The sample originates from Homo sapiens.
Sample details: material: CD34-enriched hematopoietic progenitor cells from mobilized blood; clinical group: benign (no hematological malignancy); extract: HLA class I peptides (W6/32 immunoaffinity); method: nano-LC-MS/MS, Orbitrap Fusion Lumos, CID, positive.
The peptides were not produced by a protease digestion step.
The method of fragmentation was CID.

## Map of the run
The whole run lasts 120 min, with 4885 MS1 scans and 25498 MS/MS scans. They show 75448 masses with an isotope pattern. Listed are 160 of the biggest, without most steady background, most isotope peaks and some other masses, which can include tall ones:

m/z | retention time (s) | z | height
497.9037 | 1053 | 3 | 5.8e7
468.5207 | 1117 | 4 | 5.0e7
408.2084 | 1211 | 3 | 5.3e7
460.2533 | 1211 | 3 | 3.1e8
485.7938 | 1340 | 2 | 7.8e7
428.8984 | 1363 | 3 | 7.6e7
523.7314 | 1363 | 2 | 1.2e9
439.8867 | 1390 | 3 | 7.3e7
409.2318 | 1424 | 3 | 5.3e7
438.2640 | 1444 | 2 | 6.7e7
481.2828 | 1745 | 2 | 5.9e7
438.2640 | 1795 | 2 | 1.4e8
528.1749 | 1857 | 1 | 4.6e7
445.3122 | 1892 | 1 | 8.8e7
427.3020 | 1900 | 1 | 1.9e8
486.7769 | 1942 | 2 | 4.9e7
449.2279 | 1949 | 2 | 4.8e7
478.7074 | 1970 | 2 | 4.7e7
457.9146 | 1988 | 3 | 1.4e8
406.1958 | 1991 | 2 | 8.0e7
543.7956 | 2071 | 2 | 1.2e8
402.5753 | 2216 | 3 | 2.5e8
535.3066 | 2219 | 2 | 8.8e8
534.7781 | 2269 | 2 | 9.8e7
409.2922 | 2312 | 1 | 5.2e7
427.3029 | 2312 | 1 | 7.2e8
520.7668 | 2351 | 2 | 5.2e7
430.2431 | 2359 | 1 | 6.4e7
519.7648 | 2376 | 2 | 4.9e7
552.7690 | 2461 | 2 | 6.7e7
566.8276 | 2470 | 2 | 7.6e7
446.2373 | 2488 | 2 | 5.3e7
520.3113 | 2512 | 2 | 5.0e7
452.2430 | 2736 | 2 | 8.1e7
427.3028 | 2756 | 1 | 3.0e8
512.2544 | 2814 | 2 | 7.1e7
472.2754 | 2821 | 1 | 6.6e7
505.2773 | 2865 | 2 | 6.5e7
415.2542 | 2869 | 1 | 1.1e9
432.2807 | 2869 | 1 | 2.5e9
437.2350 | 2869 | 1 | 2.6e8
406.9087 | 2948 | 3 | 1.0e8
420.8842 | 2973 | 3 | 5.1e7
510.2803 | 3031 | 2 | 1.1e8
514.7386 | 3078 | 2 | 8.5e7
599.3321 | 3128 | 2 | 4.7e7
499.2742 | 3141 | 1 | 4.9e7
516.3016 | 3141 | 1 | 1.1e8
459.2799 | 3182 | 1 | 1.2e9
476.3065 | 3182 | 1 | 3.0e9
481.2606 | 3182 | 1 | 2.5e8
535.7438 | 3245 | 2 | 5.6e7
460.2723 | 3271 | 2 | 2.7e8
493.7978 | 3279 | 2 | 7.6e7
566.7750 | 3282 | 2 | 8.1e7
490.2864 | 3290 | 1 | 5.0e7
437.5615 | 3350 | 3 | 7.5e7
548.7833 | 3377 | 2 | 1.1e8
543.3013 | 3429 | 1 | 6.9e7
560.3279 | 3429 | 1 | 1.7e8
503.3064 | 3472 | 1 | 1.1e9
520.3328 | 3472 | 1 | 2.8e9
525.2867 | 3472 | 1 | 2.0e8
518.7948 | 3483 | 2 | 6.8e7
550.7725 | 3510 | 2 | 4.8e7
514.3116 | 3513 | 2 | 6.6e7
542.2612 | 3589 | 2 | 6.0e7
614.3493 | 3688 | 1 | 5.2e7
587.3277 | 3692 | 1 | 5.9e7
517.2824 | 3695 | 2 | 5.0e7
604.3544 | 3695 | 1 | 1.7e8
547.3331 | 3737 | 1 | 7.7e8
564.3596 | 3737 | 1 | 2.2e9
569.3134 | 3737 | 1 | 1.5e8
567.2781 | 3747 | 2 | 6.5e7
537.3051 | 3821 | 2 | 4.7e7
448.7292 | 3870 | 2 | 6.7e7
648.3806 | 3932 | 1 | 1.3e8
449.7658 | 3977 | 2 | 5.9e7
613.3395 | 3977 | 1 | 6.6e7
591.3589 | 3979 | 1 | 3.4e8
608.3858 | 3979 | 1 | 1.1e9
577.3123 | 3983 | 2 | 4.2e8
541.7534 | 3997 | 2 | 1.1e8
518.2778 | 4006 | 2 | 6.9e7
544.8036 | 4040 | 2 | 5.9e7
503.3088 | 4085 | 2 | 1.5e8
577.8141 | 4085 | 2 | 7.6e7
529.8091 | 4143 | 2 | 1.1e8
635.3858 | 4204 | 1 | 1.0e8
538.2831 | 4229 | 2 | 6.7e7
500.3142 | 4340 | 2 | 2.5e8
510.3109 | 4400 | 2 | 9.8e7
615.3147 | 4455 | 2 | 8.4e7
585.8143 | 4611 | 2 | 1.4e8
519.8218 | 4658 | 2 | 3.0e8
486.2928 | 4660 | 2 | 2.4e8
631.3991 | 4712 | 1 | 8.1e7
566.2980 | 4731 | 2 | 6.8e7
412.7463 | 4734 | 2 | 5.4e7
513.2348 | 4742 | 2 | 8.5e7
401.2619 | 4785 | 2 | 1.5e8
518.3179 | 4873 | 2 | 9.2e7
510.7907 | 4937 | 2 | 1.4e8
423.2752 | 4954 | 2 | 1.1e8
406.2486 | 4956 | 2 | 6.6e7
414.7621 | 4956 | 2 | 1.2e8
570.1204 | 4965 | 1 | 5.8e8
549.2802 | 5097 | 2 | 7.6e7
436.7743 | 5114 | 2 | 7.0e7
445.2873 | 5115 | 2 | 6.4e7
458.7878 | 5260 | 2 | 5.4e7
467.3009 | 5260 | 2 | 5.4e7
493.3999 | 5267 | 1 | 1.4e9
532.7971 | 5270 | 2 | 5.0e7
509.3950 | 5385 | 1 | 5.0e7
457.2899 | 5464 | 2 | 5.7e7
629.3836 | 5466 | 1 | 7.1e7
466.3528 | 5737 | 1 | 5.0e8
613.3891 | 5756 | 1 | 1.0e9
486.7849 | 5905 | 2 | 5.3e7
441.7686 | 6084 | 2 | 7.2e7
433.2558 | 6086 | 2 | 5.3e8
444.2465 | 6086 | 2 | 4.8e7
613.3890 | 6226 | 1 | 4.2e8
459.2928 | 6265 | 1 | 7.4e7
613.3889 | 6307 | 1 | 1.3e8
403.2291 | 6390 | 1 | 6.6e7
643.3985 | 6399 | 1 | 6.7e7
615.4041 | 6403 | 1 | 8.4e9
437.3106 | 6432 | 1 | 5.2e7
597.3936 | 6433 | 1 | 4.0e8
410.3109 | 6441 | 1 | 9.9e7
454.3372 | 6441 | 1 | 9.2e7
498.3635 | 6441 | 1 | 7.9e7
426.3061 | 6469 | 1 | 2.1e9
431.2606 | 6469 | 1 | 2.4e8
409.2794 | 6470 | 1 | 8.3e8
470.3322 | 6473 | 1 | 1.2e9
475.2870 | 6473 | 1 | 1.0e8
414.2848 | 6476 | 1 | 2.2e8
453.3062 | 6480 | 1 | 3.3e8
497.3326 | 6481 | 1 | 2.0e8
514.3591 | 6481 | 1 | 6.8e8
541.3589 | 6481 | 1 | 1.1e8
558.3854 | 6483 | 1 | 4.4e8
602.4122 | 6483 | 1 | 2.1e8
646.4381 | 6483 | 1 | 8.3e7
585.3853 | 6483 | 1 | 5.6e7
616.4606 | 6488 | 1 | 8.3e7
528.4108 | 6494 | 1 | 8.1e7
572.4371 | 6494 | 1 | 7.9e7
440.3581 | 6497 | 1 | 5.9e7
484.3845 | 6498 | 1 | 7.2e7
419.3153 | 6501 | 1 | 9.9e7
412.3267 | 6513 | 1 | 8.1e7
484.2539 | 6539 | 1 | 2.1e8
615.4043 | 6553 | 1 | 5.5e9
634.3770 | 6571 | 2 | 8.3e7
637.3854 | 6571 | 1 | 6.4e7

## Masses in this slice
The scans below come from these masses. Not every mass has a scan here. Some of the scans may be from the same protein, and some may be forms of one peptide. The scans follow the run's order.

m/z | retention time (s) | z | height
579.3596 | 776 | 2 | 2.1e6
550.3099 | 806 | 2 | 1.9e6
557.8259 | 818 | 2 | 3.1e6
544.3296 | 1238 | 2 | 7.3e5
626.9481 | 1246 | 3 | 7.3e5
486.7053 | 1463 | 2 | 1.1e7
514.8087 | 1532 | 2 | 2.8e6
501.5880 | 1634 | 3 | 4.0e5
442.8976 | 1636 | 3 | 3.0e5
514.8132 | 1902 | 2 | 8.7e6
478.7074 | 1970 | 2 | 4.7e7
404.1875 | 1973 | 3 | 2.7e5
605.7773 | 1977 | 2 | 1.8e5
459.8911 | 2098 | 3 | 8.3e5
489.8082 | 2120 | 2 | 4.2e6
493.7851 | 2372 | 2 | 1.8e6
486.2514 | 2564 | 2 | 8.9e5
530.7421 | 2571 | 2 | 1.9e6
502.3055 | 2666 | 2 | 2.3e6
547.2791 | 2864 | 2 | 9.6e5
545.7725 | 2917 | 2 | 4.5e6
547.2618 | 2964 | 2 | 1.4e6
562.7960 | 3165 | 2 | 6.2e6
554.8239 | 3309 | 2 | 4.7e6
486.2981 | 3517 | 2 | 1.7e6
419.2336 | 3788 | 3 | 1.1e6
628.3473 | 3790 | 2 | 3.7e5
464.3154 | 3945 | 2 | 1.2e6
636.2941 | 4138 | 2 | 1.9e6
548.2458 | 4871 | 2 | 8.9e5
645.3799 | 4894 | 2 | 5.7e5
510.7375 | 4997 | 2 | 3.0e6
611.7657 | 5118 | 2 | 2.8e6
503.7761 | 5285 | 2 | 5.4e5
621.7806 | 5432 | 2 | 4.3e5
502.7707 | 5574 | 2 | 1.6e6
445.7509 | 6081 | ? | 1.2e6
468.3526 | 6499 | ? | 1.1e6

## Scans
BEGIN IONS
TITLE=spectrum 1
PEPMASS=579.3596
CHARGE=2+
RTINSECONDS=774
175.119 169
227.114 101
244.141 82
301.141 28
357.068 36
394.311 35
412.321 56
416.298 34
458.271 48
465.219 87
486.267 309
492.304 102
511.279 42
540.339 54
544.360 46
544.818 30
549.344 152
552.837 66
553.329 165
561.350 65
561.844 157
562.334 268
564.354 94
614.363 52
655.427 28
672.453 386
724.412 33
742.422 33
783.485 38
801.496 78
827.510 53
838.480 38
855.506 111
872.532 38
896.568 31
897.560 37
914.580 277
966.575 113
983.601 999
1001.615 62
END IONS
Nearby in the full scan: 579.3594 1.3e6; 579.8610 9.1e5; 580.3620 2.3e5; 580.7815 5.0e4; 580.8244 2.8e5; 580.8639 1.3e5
Proposed sequence: SRIEKQLKR
How sure: 0.99
Next best: none in contention
From: DNA replication licensing factor MCM5 (MCM5, P33992)
Peak assignments: 175.119 is y1; 416.298 is y3; 544.360 is y4; 672.453 is y5; 801.496 is y6; 914.580 is y7; 244.141 is b2; 486.267 is b4; 614.363 is b5; 742.422 is b6; 855.506 is b7; 983.601 is b8; 492.304 is b8^2+; 655.427 is y5-NH3; 783.485 is y6-H2O; 896.568 is y7-H2O; 897.560 is y7-NH3; 227.114 is b2-NH3; 724.412 is b6-H2O; 838.480 is b7-NH3; 966.575 is b8-NH3; 458.271 is a4; 827.510 is a7

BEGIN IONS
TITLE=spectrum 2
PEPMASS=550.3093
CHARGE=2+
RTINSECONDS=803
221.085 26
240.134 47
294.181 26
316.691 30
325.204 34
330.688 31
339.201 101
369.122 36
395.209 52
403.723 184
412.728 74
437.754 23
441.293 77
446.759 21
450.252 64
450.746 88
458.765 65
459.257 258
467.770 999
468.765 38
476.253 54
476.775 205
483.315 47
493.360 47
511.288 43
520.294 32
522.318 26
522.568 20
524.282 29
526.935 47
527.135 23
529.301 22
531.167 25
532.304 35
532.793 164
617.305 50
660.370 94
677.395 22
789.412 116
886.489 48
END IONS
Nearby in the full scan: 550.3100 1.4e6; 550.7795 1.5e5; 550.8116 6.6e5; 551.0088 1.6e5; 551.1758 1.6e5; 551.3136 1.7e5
Proposed sequence: GRLRGHEKF
How sure: 0.99
Next best: none in contention
From: Integrin alpha-6 (ITGA6, P23229)
Peak assignments: 294.181 is y2; 617.305 is y5; 886.489 is y7; 483.315 is b4; 677.395 is b6; 339.201 is b6^2+; 403.723 is b7^2+; 467.770 is b8^2+; 660.370 is b6-NH3; 330.688 is b6-NH3^2+; 789.412 is b7-NH3; 395.209 is b7-NH3^2+; 458.765 is b8-H2O^2+; 459.257 is b8-NH3^2+

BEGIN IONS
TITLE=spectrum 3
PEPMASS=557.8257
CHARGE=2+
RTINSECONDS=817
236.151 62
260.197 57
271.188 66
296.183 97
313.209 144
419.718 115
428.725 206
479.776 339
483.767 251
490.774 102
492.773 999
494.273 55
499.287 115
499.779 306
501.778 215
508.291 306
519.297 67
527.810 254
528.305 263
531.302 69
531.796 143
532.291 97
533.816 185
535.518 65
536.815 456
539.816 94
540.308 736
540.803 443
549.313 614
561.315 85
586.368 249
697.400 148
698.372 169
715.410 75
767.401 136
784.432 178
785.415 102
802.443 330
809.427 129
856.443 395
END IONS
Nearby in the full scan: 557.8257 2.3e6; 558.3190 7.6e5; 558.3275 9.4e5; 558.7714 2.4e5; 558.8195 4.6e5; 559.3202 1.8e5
Proposed sequence: RRSENRVVV
How sure: 0.99
Next best: none in contention
From: Serine/arginine-rich splicing factor 1 (SRSF1, Q07955)
Peak assignments: 586.368 is y5; 715.410 is y6; 802.443 is y7; 479.776 is y8^2+; 313.209 is b2; 499.287 is b8^2+; 697.400 is y6-H2O; 784.432 is y7-H2O; 785.415 is y7-NH3; 296.183 is b2-NH3; 490.774 is b8-NH3^2+; 549.313 is prec-NH3^2+

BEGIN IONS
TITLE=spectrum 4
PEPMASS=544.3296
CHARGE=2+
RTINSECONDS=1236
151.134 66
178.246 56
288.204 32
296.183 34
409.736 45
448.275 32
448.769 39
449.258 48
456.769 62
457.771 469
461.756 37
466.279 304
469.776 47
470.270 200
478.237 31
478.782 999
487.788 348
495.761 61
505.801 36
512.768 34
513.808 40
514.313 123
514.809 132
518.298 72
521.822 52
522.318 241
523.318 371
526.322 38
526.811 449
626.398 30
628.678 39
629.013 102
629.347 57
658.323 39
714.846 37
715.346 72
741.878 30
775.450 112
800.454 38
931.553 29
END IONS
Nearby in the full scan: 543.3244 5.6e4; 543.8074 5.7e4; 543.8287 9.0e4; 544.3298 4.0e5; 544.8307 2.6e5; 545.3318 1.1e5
Proposed sequence: RRMTVVGRL
How sure: 0.98
Next best: none in contention
From: FAS-associated factor 2 (FAF2, Q96CS3)
Peak assignments: 288.204 is y2; 775.450 is y7; 931.553 is y8; 466.279 is y8^2+; 800.454 is b7; 478.782 is b8^2+; 626.398 is y6-H2O; 457.771 is y8-NH3^2+; 296.183 is b2-NH3; 469.776 is b8-H2O^2+; 470.270 is b8-NH3^2+

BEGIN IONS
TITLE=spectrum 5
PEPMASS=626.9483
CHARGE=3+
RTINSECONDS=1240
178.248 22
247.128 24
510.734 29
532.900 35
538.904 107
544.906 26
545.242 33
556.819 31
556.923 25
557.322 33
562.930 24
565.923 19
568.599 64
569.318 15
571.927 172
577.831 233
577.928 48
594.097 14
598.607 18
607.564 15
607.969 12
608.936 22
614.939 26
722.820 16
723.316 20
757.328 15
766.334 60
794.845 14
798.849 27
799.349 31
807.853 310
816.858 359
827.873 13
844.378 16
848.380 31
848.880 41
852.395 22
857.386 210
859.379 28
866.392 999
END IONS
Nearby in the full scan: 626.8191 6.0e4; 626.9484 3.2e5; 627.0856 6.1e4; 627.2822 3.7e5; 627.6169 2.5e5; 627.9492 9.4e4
Proposed sequence: SHKSYSCQVTHEGSTVE
How sure: 0.90
Next best: none in contention
From: Immunoglobulin lambda constant 3 (IGLC3, P0DOY3)
Peak assignments: 247.128 is y2; 859.379 is y8; 827.873 is y15^2+; 510.734 is b9^2+; 722.820 is b13^2+; 766.334 is b14^2+; 816.858 is b15^2+; 866.392 is b16^2+; 757.328 is b14-H2O^2+; 807.853 is b15-H2O^2+; 857.386 is b16-H2O^2+; 723.316 is b13^2+ isotope

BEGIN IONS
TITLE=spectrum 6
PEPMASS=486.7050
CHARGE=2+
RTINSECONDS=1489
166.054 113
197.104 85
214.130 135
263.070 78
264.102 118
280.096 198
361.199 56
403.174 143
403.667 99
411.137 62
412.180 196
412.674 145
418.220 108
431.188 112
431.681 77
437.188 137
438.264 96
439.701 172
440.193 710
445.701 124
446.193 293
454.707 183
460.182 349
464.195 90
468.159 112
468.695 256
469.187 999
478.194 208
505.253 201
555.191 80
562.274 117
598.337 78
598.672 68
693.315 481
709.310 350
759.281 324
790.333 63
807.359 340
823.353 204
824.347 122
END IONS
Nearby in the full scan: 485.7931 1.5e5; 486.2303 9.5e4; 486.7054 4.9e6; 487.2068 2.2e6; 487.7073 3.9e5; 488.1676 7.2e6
Proposed sequence: GRFGSGMNM[Oxidation]
How sure: 0.98
Next best: none in contention
From: Heterogeneous nuclear ribonucleoprotein M (HNRNPM, P52272)
Peak assignments: 166.054 is y1; 280.096 is y2; 411.137 is y3; 468.159 is y4; 555.191 is y5; 759.281 is y7; 214.130 is b2; 361.199 is b3; 418.220 is b4; 505.253 is b5; 562.274 is b6; 693.315 is b7; 807.359 is b8; 263.070 is y2-NH3; 197.104 is b2-NH3; 790.333 is b8-NH3; 454.707 is prec-CH4SO^2+; 478.194 is prec-NH3^2+

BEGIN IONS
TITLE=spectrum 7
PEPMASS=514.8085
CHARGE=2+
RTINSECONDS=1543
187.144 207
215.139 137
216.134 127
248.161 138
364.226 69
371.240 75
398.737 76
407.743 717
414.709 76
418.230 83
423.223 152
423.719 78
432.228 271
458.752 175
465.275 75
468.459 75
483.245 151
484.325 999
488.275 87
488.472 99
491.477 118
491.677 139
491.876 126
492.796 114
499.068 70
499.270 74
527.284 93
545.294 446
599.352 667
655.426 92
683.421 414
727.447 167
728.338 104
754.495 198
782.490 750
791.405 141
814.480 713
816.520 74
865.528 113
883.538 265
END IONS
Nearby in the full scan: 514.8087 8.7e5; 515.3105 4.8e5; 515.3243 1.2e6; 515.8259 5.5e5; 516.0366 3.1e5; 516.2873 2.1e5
Proposed sequence: TLSKDIRPV
How sure: 0.99
Next best: none in contention
From: ATP-dependent RNA helicase DDX39A (DDX39A, O00148)
Peak assignments: 371.240 is y3; 484.325 is y4; 599.352 is y5; 727.447 is y6; 364.226 is y6^2+; 215.139 is b2; 545.294 is b5; 814.480 is b7; 407.743 is b7^2+; 527.284 is b5-H2O; 398.737 is b7-H2O^2+; 187.144 is a2; 216.134 is int. SK
Probable second peptide in the scan: GRILSGVVTK, 2+, precursor 515.32. Ions: 248.161 is y2; 683.421 is b7; 782.490 is b8; 816.520 is y8; 883.538 is b9

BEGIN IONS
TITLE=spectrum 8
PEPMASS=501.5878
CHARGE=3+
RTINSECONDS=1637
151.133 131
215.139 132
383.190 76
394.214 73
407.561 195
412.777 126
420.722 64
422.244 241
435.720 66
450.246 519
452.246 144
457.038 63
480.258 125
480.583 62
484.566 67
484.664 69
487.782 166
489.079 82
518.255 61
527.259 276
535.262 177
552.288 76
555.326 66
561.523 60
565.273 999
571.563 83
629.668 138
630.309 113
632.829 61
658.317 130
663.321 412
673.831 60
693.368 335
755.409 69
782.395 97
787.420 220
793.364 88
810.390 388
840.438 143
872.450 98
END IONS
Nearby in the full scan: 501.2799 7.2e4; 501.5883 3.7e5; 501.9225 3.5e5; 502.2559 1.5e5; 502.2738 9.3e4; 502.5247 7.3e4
Proposed sequence: SRYQQFKDFQR
How sure: 0.99
Next best: none in contention
From: ATP-dependent RNA helicase DDX39A (DDX39A, O00148) (or a close relative)
Peak assignments: 450.246 is y3; 565.273 is y4; 693.368 is y5; 840.438 is y6; 420.722 is y6^2+; 630.309 is y9^2+; 535.262 is b4; 663.321 is b5; 810.390 is b6; 527.259 is b8^2+; 793.364 is b6-NH3; 518.255 is b8-H2O^2+; 782.395 is a6

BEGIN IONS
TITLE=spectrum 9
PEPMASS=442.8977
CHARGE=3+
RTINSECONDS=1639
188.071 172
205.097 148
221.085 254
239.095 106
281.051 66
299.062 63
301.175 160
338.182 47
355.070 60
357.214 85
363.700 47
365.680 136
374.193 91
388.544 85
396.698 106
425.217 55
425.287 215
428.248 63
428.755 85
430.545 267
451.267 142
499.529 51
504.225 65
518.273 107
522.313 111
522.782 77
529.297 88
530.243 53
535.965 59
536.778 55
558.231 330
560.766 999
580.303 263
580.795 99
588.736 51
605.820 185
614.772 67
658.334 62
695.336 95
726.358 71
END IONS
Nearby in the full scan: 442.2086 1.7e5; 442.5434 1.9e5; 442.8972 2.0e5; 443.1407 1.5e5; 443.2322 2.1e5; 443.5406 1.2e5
Proposed sequence: KRYSPDELRY
How sure: 0.99
Next best: none in contention
From: PHD finger protein 10 (PHF10, Q8WUB8)
Peak assignments: 338.182 is y2; 451.267 is y3; 695.336 is y5; 396.698 is y6^2+; 374.193 is b6^2+; 518.273 is b4-NH3; 365.680 is b6-NH3^2+

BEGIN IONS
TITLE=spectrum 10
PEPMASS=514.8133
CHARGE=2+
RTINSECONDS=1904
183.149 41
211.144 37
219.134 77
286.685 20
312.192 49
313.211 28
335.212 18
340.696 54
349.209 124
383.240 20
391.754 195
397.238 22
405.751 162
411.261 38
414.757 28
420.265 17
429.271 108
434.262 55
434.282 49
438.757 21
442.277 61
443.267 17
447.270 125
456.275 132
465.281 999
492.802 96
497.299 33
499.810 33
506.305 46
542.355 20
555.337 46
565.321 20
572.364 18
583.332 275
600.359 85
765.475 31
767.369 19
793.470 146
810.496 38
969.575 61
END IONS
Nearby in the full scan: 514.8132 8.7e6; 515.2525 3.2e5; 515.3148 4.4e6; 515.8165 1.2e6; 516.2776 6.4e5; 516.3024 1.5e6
Proposed sequence: RRSSIPITV
How sure: 0.99
Next best: none in contention
From: DNA replication licensing factor MCM5 (MCM5, P33992)
Peak assignments: 219.134 is y2; 429.271 is y4; 542.355 is y5; 313.211 is b2; 600.359 is b5; 349.209 is b6^2+; 810.496 is b7; 405.751 is b7^2+; 456.275 is b8^2+; 411.261 is y4-H2O; 583.332 is b5-NH3; 340.696 is b6-NH3^2+; 793.470 is b7-NH3; 397.238 is b7-NH3^2+; 447.270 is b8-H2O^2+; 572.364 is a5; 506.305 is prec-NH3^2+; 183.149 is int. IP-CO; 211.144 is int. IP; 312.192 is int. PIT

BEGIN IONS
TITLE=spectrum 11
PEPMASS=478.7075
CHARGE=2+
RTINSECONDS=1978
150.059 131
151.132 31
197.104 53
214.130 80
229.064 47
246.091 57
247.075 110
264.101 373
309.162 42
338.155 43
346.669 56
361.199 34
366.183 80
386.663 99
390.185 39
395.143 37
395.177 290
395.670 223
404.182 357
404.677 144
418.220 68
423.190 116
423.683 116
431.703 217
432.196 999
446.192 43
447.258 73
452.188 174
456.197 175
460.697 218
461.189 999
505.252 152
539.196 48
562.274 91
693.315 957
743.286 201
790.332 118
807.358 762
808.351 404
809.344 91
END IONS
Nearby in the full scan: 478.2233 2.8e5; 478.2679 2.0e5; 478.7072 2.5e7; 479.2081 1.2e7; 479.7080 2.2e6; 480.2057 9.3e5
Relative to scan 6, the neutral mass is about 16.00 Da lighter. Shared peaks include scan 6's b2, b3, b4, b5, b6, b7 and b8. Moved by the same mass: that scan's y1 to 150.059, y2 to 264.101, y3 to 395.143, y5 to 539.196, y7 to 743.286.
Proposed sequence: GRFGSGMNM
How sure: 0.99
Next best: none in contention
From: Heterogeneous nuclear ribonucleoprotein M (HNRNPM, P52272)
Peak assignments: 150.059 is y1; 264.101 is y2; 395.143 is y3; 539.196 is y5; 743.286 is y7; 214.130 is b2; 361.199 is b3; 418.220 is b4; 505.252 is b5; 562.274 is b6; 693.315 is b7; 807.358 is b8; 404.182 is b8^2+; 246.091 is y2-H2O; 247.075 is y2-NH3; 197.104 is b2-NH3; 338.155 is b7-H2O^2+; 790.332 is b8-NH3; 395.177 is b8-H2O^2+; 395.670 is b8-NH3^2+

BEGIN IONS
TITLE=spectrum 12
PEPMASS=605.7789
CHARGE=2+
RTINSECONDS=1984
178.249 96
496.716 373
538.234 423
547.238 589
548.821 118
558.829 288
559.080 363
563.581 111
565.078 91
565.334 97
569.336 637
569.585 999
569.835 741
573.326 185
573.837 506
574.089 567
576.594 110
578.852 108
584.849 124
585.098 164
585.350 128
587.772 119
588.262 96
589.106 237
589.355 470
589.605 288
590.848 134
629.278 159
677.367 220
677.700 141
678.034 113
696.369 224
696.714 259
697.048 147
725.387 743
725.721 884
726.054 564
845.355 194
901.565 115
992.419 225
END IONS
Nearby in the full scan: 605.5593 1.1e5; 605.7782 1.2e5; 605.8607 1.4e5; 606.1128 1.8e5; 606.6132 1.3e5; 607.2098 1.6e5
Proposed sequence: HRYGDSEFTV
How sure: 0.85
Next best: none in contention
From: Heterogeneous nuclear ribonucleoprotein F (HNRNPF, P52597)
Peak assignments: 629.278 is b5; 845.355 is b7; 992.419 is b8; 496.716 is b8^2+; 547.238 is b9^2+; 538.234 is b9-H2O^2+

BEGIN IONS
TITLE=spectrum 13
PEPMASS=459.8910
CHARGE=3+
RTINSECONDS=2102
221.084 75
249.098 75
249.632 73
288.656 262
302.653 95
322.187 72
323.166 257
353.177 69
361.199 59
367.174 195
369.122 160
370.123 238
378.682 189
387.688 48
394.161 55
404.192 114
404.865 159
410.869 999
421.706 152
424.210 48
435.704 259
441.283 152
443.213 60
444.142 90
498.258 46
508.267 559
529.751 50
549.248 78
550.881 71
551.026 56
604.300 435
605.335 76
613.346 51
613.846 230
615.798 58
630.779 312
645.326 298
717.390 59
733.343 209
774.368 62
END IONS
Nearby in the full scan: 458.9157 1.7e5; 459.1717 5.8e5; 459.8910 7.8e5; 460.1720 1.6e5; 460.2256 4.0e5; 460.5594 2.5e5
Proposed sequence: YRFHEHWRF
How sure: 0.99
Next best: none in contention
From: Translin (TSN, Q15631)
Peak assignments: 322.187 is y2; 508.267 is y3; 645.326 is y4; 323.166 is y4^2+; 774.368 is y5; 387.688 is y5^2+; 529.751 is y7^2+; 604.300 is b4; 302.653 is b4^2+; 733.343 is b5; 367.174 is b5^2+; 435.704 is b6^2+; 378.682 is y5-H2O^2+

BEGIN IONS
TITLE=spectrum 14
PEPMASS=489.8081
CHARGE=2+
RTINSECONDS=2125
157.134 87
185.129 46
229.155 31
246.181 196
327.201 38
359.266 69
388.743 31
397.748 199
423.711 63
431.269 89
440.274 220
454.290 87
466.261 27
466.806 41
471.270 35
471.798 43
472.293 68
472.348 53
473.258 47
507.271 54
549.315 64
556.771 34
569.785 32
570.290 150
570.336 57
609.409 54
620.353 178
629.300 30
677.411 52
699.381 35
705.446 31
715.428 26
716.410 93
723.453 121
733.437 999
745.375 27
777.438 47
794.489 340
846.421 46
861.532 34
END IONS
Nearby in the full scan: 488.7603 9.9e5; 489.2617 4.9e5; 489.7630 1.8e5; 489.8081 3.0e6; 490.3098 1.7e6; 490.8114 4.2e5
Proposed sequence: ALANHLIKV
How sure: 0.99
Next best: none in contention
From: EH domain-containing protein 3 (EHD3, Q9NZN3) (or a close relative)
Peak assignments: 246.181 is y2; 359.266 is y3; 472.348 is y4; 609.409 is y5; 723.453 is y6; 794.489 is y7; 397.748 is y7^2+; 454.290 is y8^2+; 185.129 is b2; 507.271 is b5; 620.353 is b6; 733.437 is b7; 861.532 is b8; 431.269 is b8^2+; 229.155 is y2-NH3; 715.428 is b7-H2O; 716.410 is b7-NH3; 157.134 is a2; 705.446 is a7

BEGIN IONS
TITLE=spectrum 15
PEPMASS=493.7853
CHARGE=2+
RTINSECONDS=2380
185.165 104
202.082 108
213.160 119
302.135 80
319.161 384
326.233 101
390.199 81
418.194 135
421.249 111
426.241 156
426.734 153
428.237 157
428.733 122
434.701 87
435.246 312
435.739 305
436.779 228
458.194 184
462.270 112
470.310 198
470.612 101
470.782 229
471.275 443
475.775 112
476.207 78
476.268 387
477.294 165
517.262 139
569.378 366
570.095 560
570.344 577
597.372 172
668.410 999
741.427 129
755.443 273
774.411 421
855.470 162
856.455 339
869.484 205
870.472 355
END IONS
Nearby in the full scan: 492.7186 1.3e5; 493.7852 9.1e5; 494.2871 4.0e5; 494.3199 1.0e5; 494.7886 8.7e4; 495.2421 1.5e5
Proposed sequence: VLDRLASNV
How sure: 0.99
Next best: none in contention
From: DNA-binding protein Ikaros (IKZF1, Q13422) (or a close relative)
Peak assignments: 319.161 is y3; 390.199 is y4; 774.411 is y7; 213.160 is b2; 597.372 is b5; 668.410 is b6; 755.443 is b7; 869.484 is b8; 435.246 is b8^2+; 302.135 is y3-NH3; 870.472 is y8-NH3; 435.739 is y8-NH3^2+; 426.241 is b8-H2O^2+; 426.734 is b8-NH3^2+; 185.165 is a2; 569.378 is a5; 202.082 is int. SN

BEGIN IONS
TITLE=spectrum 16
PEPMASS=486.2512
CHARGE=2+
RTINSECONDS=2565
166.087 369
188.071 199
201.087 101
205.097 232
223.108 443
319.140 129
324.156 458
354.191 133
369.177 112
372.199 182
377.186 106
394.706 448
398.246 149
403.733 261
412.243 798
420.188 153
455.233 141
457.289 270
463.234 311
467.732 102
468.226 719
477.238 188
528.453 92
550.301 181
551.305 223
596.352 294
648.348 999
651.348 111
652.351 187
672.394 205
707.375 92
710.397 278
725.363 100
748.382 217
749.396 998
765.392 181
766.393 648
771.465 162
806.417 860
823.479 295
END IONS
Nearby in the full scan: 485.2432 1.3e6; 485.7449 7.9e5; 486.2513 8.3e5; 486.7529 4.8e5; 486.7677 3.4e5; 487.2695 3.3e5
Proposed sequence: SRGALYTGF
How sure: 0.99
Next best: none in contention
From: HLA class II histocompatibility antigen gamma chain (CD74, P04233)
Peak assignments: 166.087 is y1; 223.108 is y2; 324.156 is y3; 372.199 is b4; 648.348 is b6; 749.396 is b7; 806.417 is b8; 205.097 is y2-H2O; 354.191 is b4-H2O; 394.706 is b8-H2O^2+

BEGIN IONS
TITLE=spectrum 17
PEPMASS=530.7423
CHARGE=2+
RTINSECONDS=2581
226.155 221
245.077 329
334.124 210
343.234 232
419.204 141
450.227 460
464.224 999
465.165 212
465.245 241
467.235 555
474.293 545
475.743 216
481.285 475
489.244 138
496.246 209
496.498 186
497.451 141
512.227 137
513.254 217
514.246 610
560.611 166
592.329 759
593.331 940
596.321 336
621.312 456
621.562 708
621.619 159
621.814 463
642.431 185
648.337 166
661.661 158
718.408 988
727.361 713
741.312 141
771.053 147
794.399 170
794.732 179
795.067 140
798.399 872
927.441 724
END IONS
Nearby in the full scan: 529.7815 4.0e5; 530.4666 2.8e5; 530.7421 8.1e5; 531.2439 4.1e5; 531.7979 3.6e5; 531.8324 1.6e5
Proposed sequence: YRLYMAED
How sure: 0.99
Next best: none in contention
From: Cytochrome b5 (CYB5A, P00167)
Peak assignments: 334.124 is y3; 465.165 is y4; 741.312 is y6; 596.321 is b4; 727.361 is b5; 798.399 is b6; 927.441 is b7; 464.224 is b7^2+; 245.077 is y2-H2O

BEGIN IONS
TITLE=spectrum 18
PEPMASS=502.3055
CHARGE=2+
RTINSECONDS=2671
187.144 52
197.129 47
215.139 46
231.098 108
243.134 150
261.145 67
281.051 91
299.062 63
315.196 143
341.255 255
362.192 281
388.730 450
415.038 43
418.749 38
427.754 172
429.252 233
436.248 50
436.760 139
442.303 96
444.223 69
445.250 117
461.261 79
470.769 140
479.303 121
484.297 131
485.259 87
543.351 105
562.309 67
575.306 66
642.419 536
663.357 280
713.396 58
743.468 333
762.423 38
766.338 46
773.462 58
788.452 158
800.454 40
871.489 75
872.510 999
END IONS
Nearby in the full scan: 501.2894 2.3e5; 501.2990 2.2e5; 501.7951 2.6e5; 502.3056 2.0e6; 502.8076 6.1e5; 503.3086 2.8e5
Proposed sequence: KLVTTVTEI
How sure: 0.99
Next best: none in contention
From: Adenylyl cyclase-associated protein 1 (CAP1, Q01518)
Peak assignments: 261.145 is y2; 362.192 is y3; 461.261 is y4; 562.309 is y5; 663.357 is y6; 762.423 is y7; 341.255 is b3; 442.303 is b4; 543.351 is b5; 642.419 is b6; 743.468 is b7; 872.510 is b8; 436.760 is b8^2+; 243.134 is y2-H2O; 427.754 is b8-H2O^2+; 231.098 is int. TE

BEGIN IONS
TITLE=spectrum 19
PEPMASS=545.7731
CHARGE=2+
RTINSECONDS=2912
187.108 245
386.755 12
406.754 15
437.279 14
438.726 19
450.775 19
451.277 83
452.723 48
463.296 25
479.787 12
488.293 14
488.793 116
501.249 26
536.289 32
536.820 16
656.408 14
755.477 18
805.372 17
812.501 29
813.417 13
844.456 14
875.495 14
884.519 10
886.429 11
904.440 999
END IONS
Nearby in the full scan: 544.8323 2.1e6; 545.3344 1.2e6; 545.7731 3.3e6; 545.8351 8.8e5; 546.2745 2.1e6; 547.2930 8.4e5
Proposed sequence: GLSMERMVPA
How sure: 0.90
Next best: none in contention
From: Heterogeneous nuclear ribonucleoprotein M (HNRNPM, P52272)
Peak assignments: 187.108 is y2; 805.372 is b7; 904.440 is b8; 452.723 is b8^2+; 501.249 is b9^2+; 886.429 is b8-H2O

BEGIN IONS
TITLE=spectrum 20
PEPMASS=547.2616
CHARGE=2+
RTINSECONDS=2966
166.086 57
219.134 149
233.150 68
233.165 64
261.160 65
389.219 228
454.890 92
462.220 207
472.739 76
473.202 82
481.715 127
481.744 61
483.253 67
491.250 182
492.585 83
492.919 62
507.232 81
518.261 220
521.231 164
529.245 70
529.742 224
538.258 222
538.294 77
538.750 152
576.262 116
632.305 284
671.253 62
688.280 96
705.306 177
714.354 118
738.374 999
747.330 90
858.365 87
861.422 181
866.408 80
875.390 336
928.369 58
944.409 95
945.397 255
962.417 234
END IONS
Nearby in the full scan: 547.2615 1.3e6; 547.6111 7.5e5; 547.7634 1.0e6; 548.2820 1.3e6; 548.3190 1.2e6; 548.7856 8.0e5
Proposed sequence: FLQENDQSL
How sure: 0.99
Next best: none in contention
From: Nucleolar complex protein 2 homolog (NOC2L, Q9Y3T9)
Peak assignments: 219.134 is y2; 462.220 is y4; 576.262 is y5; 705.306 is y6; 261.160 is b2; 389.219 is b3; 518.261 is b4; 632.305 is b5; 747.330 is b6; 875.390 is b7; 962.417 is b8; 688.280 is y6-NH3; 858.365 is b7-NH3; 944.409 is b8-H2O; 945.397 is b8-NH3; 233.165 is a2; 538.258 is prec-H2O^2+; 538.750 is prec-NH3^2+

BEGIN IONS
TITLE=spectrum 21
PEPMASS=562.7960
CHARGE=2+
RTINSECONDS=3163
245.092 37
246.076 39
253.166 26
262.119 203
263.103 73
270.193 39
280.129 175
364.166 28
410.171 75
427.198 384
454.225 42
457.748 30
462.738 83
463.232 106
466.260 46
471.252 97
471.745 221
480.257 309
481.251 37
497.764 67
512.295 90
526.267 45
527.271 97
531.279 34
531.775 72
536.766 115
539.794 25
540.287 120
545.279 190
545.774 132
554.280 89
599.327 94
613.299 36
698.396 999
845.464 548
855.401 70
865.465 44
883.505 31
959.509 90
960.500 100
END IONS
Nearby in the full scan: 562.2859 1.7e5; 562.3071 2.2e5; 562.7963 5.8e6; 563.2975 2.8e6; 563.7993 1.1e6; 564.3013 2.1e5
Proposed sequence: LRNQSVFNF
How sure: 0.99
Next best: none in contention
From: Squalene synthase (FDFT1, P37268)
Peak assignments: 280.129 is y2; 427.198 is y3; 526.267 is y4; 613.299 is y5; 855.401 is y7; 270.193 is b2; 512.295 is b4; 599.327 is b5; 698.396 is b6; 845.464 is b7; 959.509 is b8; 480.257 is b8^2+; 262.119 is y2-H2O; 263.103 is y2-NH3; 410.171 is y3-NH3; 253.166 is b2-NH3; 471.252 is b8-H2O^2+; 471.745 is b8-NH3^2+; 554.280 is prec-NH3^2+

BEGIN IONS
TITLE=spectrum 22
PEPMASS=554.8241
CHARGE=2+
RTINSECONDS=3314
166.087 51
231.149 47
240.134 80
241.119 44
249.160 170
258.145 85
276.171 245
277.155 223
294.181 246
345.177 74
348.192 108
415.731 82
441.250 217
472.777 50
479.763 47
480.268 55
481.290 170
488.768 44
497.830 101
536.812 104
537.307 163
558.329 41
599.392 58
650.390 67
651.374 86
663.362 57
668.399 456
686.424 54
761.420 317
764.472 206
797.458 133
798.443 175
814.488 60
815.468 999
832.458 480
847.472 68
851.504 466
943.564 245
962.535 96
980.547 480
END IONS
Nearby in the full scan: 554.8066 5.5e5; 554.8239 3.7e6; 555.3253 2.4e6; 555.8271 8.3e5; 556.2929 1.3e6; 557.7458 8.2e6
Proposed sequence: KESPLLFKF
How sure: 0.90
Next best: none in contention
From: Moesin (MSN, P26038)
Peak assignments: 166.087 is y1; 294.181 is y2; 441.250 is y3; 764.472 is y6; 851.504 is y7; 980.547 is y8; 258.145 is b2; 345.177 is b3; 668.399 is b6; 815.468 is b7; 943.564 is b8; 276.171 is y2-H2O; 277.155 is y2-NH3; 962.535 is y8-H2O; 240.134 is b2-H2O; 241.119 is b2-NH3; 537.307 is b5-H2O; 650.390 is b6-H2O; 651.374 is b6-NH3; 797.458 is b7-H2O; 798.443 is b7-NH3; 599.392 is int. PLLFK

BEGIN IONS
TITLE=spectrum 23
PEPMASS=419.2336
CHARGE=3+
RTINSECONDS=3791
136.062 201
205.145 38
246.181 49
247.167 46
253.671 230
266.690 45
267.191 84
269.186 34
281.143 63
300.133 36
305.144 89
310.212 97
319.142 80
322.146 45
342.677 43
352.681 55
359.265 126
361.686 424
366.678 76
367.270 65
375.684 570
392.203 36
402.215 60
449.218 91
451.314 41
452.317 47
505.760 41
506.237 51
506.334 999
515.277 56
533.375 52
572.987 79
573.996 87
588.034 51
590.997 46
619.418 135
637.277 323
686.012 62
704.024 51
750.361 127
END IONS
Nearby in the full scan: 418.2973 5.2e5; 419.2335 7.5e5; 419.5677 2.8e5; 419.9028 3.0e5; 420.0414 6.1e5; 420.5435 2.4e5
Proposed sequence: SRFDMIFIVK
How sure: 0.99
Next best: none in contention
From: DNA replication licensing factor MCM5 (MCM5, P33992)
Peak assignments: 246.181 is y2; 359.265 is y3; 506.334 is y4; 253.671 is y4^2+; 619.418 is y5; 310.212 is y5^2+; 506.237 is b4; 637.277 is b5; 319.142 is b5^2+; 750.361 is b6; 375.684 is b6^2+; 449.218 is b7^2+; 505.760 is b8^2+; 366.678 is b6-H2O^2+; 392.203 is int. MIF

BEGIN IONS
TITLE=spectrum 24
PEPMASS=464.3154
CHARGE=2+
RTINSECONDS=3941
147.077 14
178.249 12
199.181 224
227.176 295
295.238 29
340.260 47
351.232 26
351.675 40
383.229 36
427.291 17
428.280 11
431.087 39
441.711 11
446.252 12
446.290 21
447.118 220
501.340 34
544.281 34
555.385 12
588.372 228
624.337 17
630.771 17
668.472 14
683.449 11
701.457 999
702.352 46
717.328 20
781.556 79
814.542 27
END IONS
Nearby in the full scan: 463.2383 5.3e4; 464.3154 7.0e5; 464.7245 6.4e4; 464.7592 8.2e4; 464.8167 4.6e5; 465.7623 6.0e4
Proposed sequence: ILISKLLGA
How sure: 0.99
Next best: none in contention
From: Toll-like receptor 7 (TLR7, Q9NYK1)
Peak assignments: 147.077 is y2; 501.340 is y5; 588.372 is y6; 701.457 is y7; 351.232 is y7^2+; 814.542 is y8; 227.176 is b2; 340.260 is b3; 427.291 is b4; 555.385 is b5; 668.472 is b6; 781.556 is b7; 683.449 is y7-H2O; 199.181 is a2

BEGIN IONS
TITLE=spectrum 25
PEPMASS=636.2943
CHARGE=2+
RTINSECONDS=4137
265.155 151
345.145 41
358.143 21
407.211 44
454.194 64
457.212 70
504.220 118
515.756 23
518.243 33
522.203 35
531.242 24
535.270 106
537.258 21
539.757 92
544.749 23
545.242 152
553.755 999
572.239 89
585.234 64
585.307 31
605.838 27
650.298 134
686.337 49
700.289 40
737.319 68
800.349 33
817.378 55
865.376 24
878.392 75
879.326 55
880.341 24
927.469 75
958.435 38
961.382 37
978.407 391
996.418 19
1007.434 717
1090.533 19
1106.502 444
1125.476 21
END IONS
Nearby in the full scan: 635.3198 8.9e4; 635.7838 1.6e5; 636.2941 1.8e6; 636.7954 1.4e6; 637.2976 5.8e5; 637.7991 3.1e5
Proposed sequence: KFMQDPMEVF
How sure: 0.99
Next best: none in contention
From: ATP-dependent RNA helicase DDX39A (DDX39A, O00148)
Peak assignments: 265.155 is y2; 737.319 is y6; 865.376 is y7; 996.418 is y8; 407.211 is b3; 535.270 is b4; 650.298 is b5; 878.392 is b7; 1007.434 is b8; 504.220 is b8^2+; 1106.502 is b9; 553.755 is b9^2+; 978.407 is y8-H2O; 1125.476 is y9-H2O; 518.243 is b4-NH3; 544.749 is b9-H2O^2+; 545.242 is b9-NH3^2+; 358.143 is int. PME; 457.212 is int. PMEV; 522.203 is int. FMQD

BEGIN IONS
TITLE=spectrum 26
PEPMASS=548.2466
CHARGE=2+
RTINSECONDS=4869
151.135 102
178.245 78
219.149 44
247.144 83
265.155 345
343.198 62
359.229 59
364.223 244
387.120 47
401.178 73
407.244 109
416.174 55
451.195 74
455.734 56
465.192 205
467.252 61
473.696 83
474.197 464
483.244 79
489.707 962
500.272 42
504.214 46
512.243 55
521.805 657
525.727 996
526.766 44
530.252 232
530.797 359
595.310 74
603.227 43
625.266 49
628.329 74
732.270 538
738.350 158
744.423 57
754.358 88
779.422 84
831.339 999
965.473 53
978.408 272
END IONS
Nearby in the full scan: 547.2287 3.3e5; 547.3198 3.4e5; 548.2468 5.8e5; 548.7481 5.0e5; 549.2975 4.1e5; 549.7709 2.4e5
Proposed sequence: MQDPMEVFV
How sure: 0.99
Next best: none in contention
From: ATP-dependent RNA helicase DDX39A (DDX39A, O00148)
Peak assignments: 265.155 is y2; 364.223 is y3; 603.227 is b5; 732.270 is b6; 831.339 is b7; 978.408 is b8; 247.144 is y2-H2O

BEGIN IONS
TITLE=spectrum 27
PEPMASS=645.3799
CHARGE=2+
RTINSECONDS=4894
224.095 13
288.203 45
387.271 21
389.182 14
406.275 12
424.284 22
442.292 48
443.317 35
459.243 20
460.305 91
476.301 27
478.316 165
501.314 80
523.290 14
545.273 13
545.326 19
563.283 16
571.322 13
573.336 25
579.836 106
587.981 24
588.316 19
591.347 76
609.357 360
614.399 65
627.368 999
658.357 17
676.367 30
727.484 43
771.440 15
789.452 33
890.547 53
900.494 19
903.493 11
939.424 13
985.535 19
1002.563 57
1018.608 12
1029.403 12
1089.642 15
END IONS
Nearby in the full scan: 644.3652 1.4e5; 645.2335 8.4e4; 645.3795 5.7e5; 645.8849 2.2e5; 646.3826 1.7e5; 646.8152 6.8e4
Proposed sequence: SLAQYLINVRL
How sure: 0.99
Next best: none in contention
From: Poly(rC)-binding protein 2 (PCBP2, Q15366)
Peak assignments: 288.203 is y2; 387.271 is y3; 501.314 is y4; 614.399 is y5; 727.484 is y6; 890.547 is y7; 1018.608 is y8; 1089.642 is y9; 545.326 is y9^2+; 563.283 is b5; 676.367 is b6; 789.452 is b7; 903.493 is b8; 1002.563 is b9; 579.836 is b10^2+; 545.273 is b5-H2O; 658.357 is b6-H2O; 771.440 is b7-H2O; 985.535 is b9-NH3; 571.322 is b10-NH3^2+

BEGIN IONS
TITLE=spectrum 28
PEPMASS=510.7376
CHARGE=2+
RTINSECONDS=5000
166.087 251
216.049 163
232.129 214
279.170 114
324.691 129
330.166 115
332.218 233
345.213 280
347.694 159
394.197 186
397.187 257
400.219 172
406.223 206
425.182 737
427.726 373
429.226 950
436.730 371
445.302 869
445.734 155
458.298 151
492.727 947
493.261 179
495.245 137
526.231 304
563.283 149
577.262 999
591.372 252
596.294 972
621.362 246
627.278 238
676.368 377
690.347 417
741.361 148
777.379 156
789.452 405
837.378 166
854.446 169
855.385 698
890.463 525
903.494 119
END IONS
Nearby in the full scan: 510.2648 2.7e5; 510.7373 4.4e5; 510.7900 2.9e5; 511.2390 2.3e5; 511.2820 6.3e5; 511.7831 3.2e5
Proposed sequence: GYGFTTDLF
How sure: 0.99
Next best: none in contention
From: Heterogeneous nuclear ribonucleoprotein F (HNRNPF, P52597)
Peak assignments: 166.087 is y1; 279.170 is y2; 394.197 is y3; 495.245 is y4; 596.294 is y5; 425.182 is b4; 526.231 is b5; 627.278 is b6; 855.385 is b8; 837.378 is b8-H2O; 397.187 is a4; 330.166 is int. TDL
Probable second peptide in the scan: IQDGYLSLL, 2+, precursor 511.28. Ions: 332.218 is y3; 445.302 is y4; 577.262 is b5; 690.347 is b6; 777.379 is b7; 890.463 is b8

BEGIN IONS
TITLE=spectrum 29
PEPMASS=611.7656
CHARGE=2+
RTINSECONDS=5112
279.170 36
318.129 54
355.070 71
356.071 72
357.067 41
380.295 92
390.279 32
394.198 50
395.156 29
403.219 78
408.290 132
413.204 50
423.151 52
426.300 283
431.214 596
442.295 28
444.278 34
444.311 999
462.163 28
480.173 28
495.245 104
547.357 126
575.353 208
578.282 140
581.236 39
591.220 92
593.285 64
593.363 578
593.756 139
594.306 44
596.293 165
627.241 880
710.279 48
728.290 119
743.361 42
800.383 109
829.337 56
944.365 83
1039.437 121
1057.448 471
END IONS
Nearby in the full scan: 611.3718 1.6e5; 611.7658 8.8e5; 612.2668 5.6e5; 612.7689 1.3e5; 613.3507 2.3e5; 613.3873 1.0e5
Relative to scan 28, this peptide measures about 202.06 Da heavier. Shared peaks include that scan's y2, y3, y4 and y5. Shifted by that mass: that scan's b4 to 627.241 (b6 here), b5 to 728.290 (b7 here), b6 to 829.337 (b8 here), b8 to 1057.448 (b10 here).
Proposed sequence: SDGYGFTTDLF
How sure: 0.99
Next best: none in contention
From: Heterogeneous nuclear ribonucleoprotein F (HNRNPF, P52597)
Peak assignments: 279.170 is y2; 394.198 is y3; 495.245 is y4; 596.293 is y5; 743.361 is y6; 800.383 is y7; 423.151 is b4; 480.173 is b5; 627.241 is b6; 728.290 is b7; 829.337 is b8; 944.365 is b9; 1057.448 is b10; 578.282 is y5-H2O; 462.163 is b5-H2O; 710.279 is b7-H2O; 1039.437 is b10-H2O; 395.156 is a4; 318.129 is int. TTD; 431.214 is int. TTDL

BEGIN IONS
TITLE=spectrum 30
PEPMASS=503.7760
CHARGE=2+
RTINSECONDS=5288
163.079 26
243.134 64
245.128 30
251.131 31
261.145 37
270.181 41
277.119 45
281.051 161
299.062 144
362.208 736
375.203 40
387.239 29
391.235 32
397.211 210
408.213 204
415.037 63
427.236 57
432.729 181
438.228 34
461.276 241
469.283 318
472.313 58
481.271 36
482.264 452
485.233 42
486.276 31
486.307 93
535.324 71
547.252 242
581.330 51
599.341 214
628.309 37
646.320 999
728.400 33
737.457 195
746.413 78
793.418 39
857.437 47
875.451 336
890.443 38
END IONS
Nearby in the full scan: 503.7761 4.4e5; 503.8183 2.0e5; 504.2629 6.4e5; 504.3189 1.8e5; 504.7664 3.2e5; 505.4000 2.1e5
Proposed sequence: LLDGTVFEI
How sure: 0.90
Next best: none in contention
From: Protein DGCR6L (DGCR6L, Q9BY27) (or a close relative)
Peak assignments: 261.145 is y2; 408.213 is y3; 599.341 is b6; 746.413 is b7; 875.451 is b8; 243.134 is y2-H2O; 482.264 is b5-H2O; 581.330 is b6-H2O; 728.400 is b7-H2O; 857.437 is b8-H2O
Probable second peptide in the scan: GVQDFVPFV, 2+, precursor 504.26. Ions: 362.208 is y3; 461.276 is y4; 547.252 is b5; 646.320 is b6; 890.443 is b8

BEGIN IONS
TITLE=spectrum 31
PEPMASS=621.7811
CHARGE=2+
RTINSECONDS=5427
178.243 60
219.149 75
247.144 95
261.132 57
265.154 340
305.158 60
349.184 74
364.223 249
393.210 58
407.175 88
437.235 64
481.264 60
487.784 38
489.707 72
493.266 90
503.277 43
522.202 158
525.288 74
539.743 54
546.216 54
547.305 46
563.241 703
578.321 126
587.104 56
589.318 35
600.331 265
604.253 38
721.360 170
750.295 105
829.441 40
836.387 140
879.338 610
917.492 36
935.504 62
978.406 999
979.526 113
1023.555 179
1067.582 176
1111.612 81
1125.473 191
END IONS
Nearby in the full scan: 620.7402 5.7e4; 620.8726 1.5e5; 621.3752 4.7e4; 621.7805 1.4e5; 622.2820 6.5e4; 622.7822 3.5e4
Relative to scan 26, this peptide measures about 147.07 Da heavier. Recurring here: scan 26's y2 and y3. Shifted by that mass: scan 26's b5 to 750.295 (b6 here), b6 to 879.338 (b7 here), b7 to 978.406 (b8 here), b8 to 1125.473 (b9 here).
Proposed sequence: FMQDPMEVFV
How sure: 0.99
Next best: none in contention
From: ATP-dependent RNA helicase DDX39A (DDX39A, O00148)
Peak assignments: 265.154 is y2; 364.223 is y3; 493.266 is y4; 721.360 is y6; 836.387 is y7; 407.175 is b3; 522.202 is b4; 750.295 is b6; 879.338 is b7; 978.406 is b8; 1125.473 is b9; 247.144 is y2-H2O

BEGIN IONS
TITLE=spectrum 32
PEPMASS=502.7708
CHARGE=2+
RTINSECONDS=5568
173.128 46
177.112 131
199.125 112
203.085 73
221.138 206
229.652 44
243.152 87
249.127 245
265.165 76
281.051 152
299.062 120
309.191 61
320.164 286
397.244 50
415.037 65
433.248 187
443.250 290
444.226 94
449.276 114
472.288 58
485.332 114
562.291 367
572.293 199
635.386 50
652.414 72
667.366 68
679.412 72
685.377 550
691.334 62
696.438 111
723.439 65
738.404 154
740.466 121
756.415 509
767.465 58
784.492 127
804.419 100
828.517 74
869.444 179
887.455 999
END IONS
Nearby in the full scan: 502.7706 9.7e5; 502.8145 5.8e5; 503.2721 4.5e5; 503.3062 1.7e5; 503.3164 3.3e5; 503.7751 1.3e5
Proposed sequence: SILEELAMV
How sure: 0.99
Next best: none in contention
From: RAS guanyl-releasing protein 2 (RASGRP2, Q7LDG7)
Peak assignments: 249.127 is y2; 320.164 is y3; 433.248 is y4; 562.291 is y5; 691.334 is y6; 804.419 is y7; 443.250 is b4; 572.293 is b5; 685.377 is b6; 756.415 is b7; 887.455 is b8; 667.366 is b6-H2O; 738.404 is b7-H2O; 869.444 is b8-H2O; 173.128 is a2; 203.085 is int. AM

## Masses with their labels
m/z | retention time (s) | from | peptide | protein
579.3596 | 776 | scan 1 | SRIEKQLKR | MCM5
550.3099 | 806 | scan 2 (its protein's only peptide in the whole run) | GRLRGHEKF | ITGA6 (rests on one peptide)
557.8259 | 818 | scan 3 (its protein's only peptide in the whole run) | RRSENRVVV | SRSF1 (rests on one peptide)
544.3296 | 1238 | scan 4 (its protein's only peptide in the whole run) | RRMTVVGRL | FAF2 (rests on one peptide)
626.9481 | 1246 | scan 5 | SHKSYSCQVTHEGSTVE | IGLC3
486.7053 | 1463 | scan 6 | GRFGSGMNM[Oxidation] | HNRNPM
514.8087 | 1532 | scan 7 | TLSKDIRPV | DDX39A
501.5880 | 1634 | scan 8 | SRYQQFKDFQR | DDX39A (or a close relative)
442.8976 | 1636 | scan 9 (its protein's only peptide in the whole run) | KRYSPDELRY | PHF10 (rests on one peptide)
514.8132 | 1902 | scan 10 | RRSSIPITV | MCM5
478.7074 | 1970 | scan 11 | GRFGSGMNM | HNRNPM
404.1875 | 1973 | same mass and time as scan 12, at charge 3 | HRYGDSEFTV | HNRNPF
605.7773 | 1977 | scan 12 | HRYGDSEFTV | HNRNPF
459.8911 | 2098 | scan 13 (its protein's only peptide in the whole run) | YRFHEHWRF | TSN (rests on one peptide)
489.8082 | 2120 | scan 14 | ALANHLIKV | EHD3 (or a close relative)
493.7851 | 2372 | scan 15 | VLDRLASNV | IKZF1 (or a close relative)
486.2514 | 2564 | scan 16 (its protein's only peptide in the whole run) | SRGALYTGF | CD74 (rests on one peptide)
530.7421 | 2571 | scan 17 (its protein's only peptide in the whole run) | YRLYMAED | CYB5A (rests on one peptide)
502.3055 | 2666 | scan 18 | KLVTTVTEI | CAP1
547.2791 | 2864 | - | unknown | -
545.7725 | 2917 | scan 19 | GLSMERMVPA | HNRNPM
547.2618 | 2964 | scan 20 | FLQENDQSL | NOC2L
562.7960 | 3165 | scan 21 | LRNQSVFNF | FDFT1
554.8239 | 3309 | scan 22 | KESPLLFKF | MSN
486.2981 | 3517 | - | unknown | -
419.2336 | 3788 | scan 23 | SRFDMIFIVK | MCM5
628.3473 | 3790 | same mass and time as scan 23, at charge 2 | SRFDMIFIVK | MCM5
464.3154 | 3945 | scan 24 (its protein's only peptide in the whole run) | ILISKLLGA | TLR7 (rests on one peptide)
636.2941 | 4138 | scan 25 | KFMQDPMEVF | DDX39A
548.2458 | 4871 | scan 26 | MQDPMEVFV | DDX39A
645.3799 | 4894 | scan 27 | SLAQYLINVRL | PCBP2
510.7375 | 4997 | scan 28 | GYGFTTDLF | HNRNPF
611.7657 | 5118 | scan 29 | SDGYGFTTDLF | HNRNPF
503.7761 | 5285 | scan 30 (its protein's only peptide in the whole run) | LLDGTVFEI | DGCR6L (or a close relative) (rests on one peptide)
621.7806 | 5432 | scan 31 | FMQDPMEVFV | DDX39A
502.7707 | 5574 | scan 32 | SILEELAMV | RASGRP2
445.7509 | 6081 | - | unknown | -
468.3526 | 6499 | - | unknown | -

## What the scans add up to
- Scans 1, 10 and 23: 3 peptides of DNA replication licensing factor MCM5 (MCM5, P33992). These scans cover residues 512-521, 602-610 and 673-681 of its 734 residues.
- Scans 6, 11 and 19: 2 peptides of Heterogeneous nuclear ribonucleoprotein M (HNRNPM, P52272). These scans cover residues 361-369 and 526-535 of its 730 residues.
- Scans 7, 8, 25, 26 and 31: 5 peptides of ATP-dependent RNA helicase DDX39A (DDX39A, O00148). These scans cover residues 229-237, 240-250 and 327-337 of its 427 residues. 1 of the peptides could also come from a close relative.
- Scans 12, 28 and 29: 3 peptides of Heterogeneous nuclear ribonucleoprotein F (HNRNPF, P52597). These scans cover residues 250-260 and 274-283 of its 415 residues.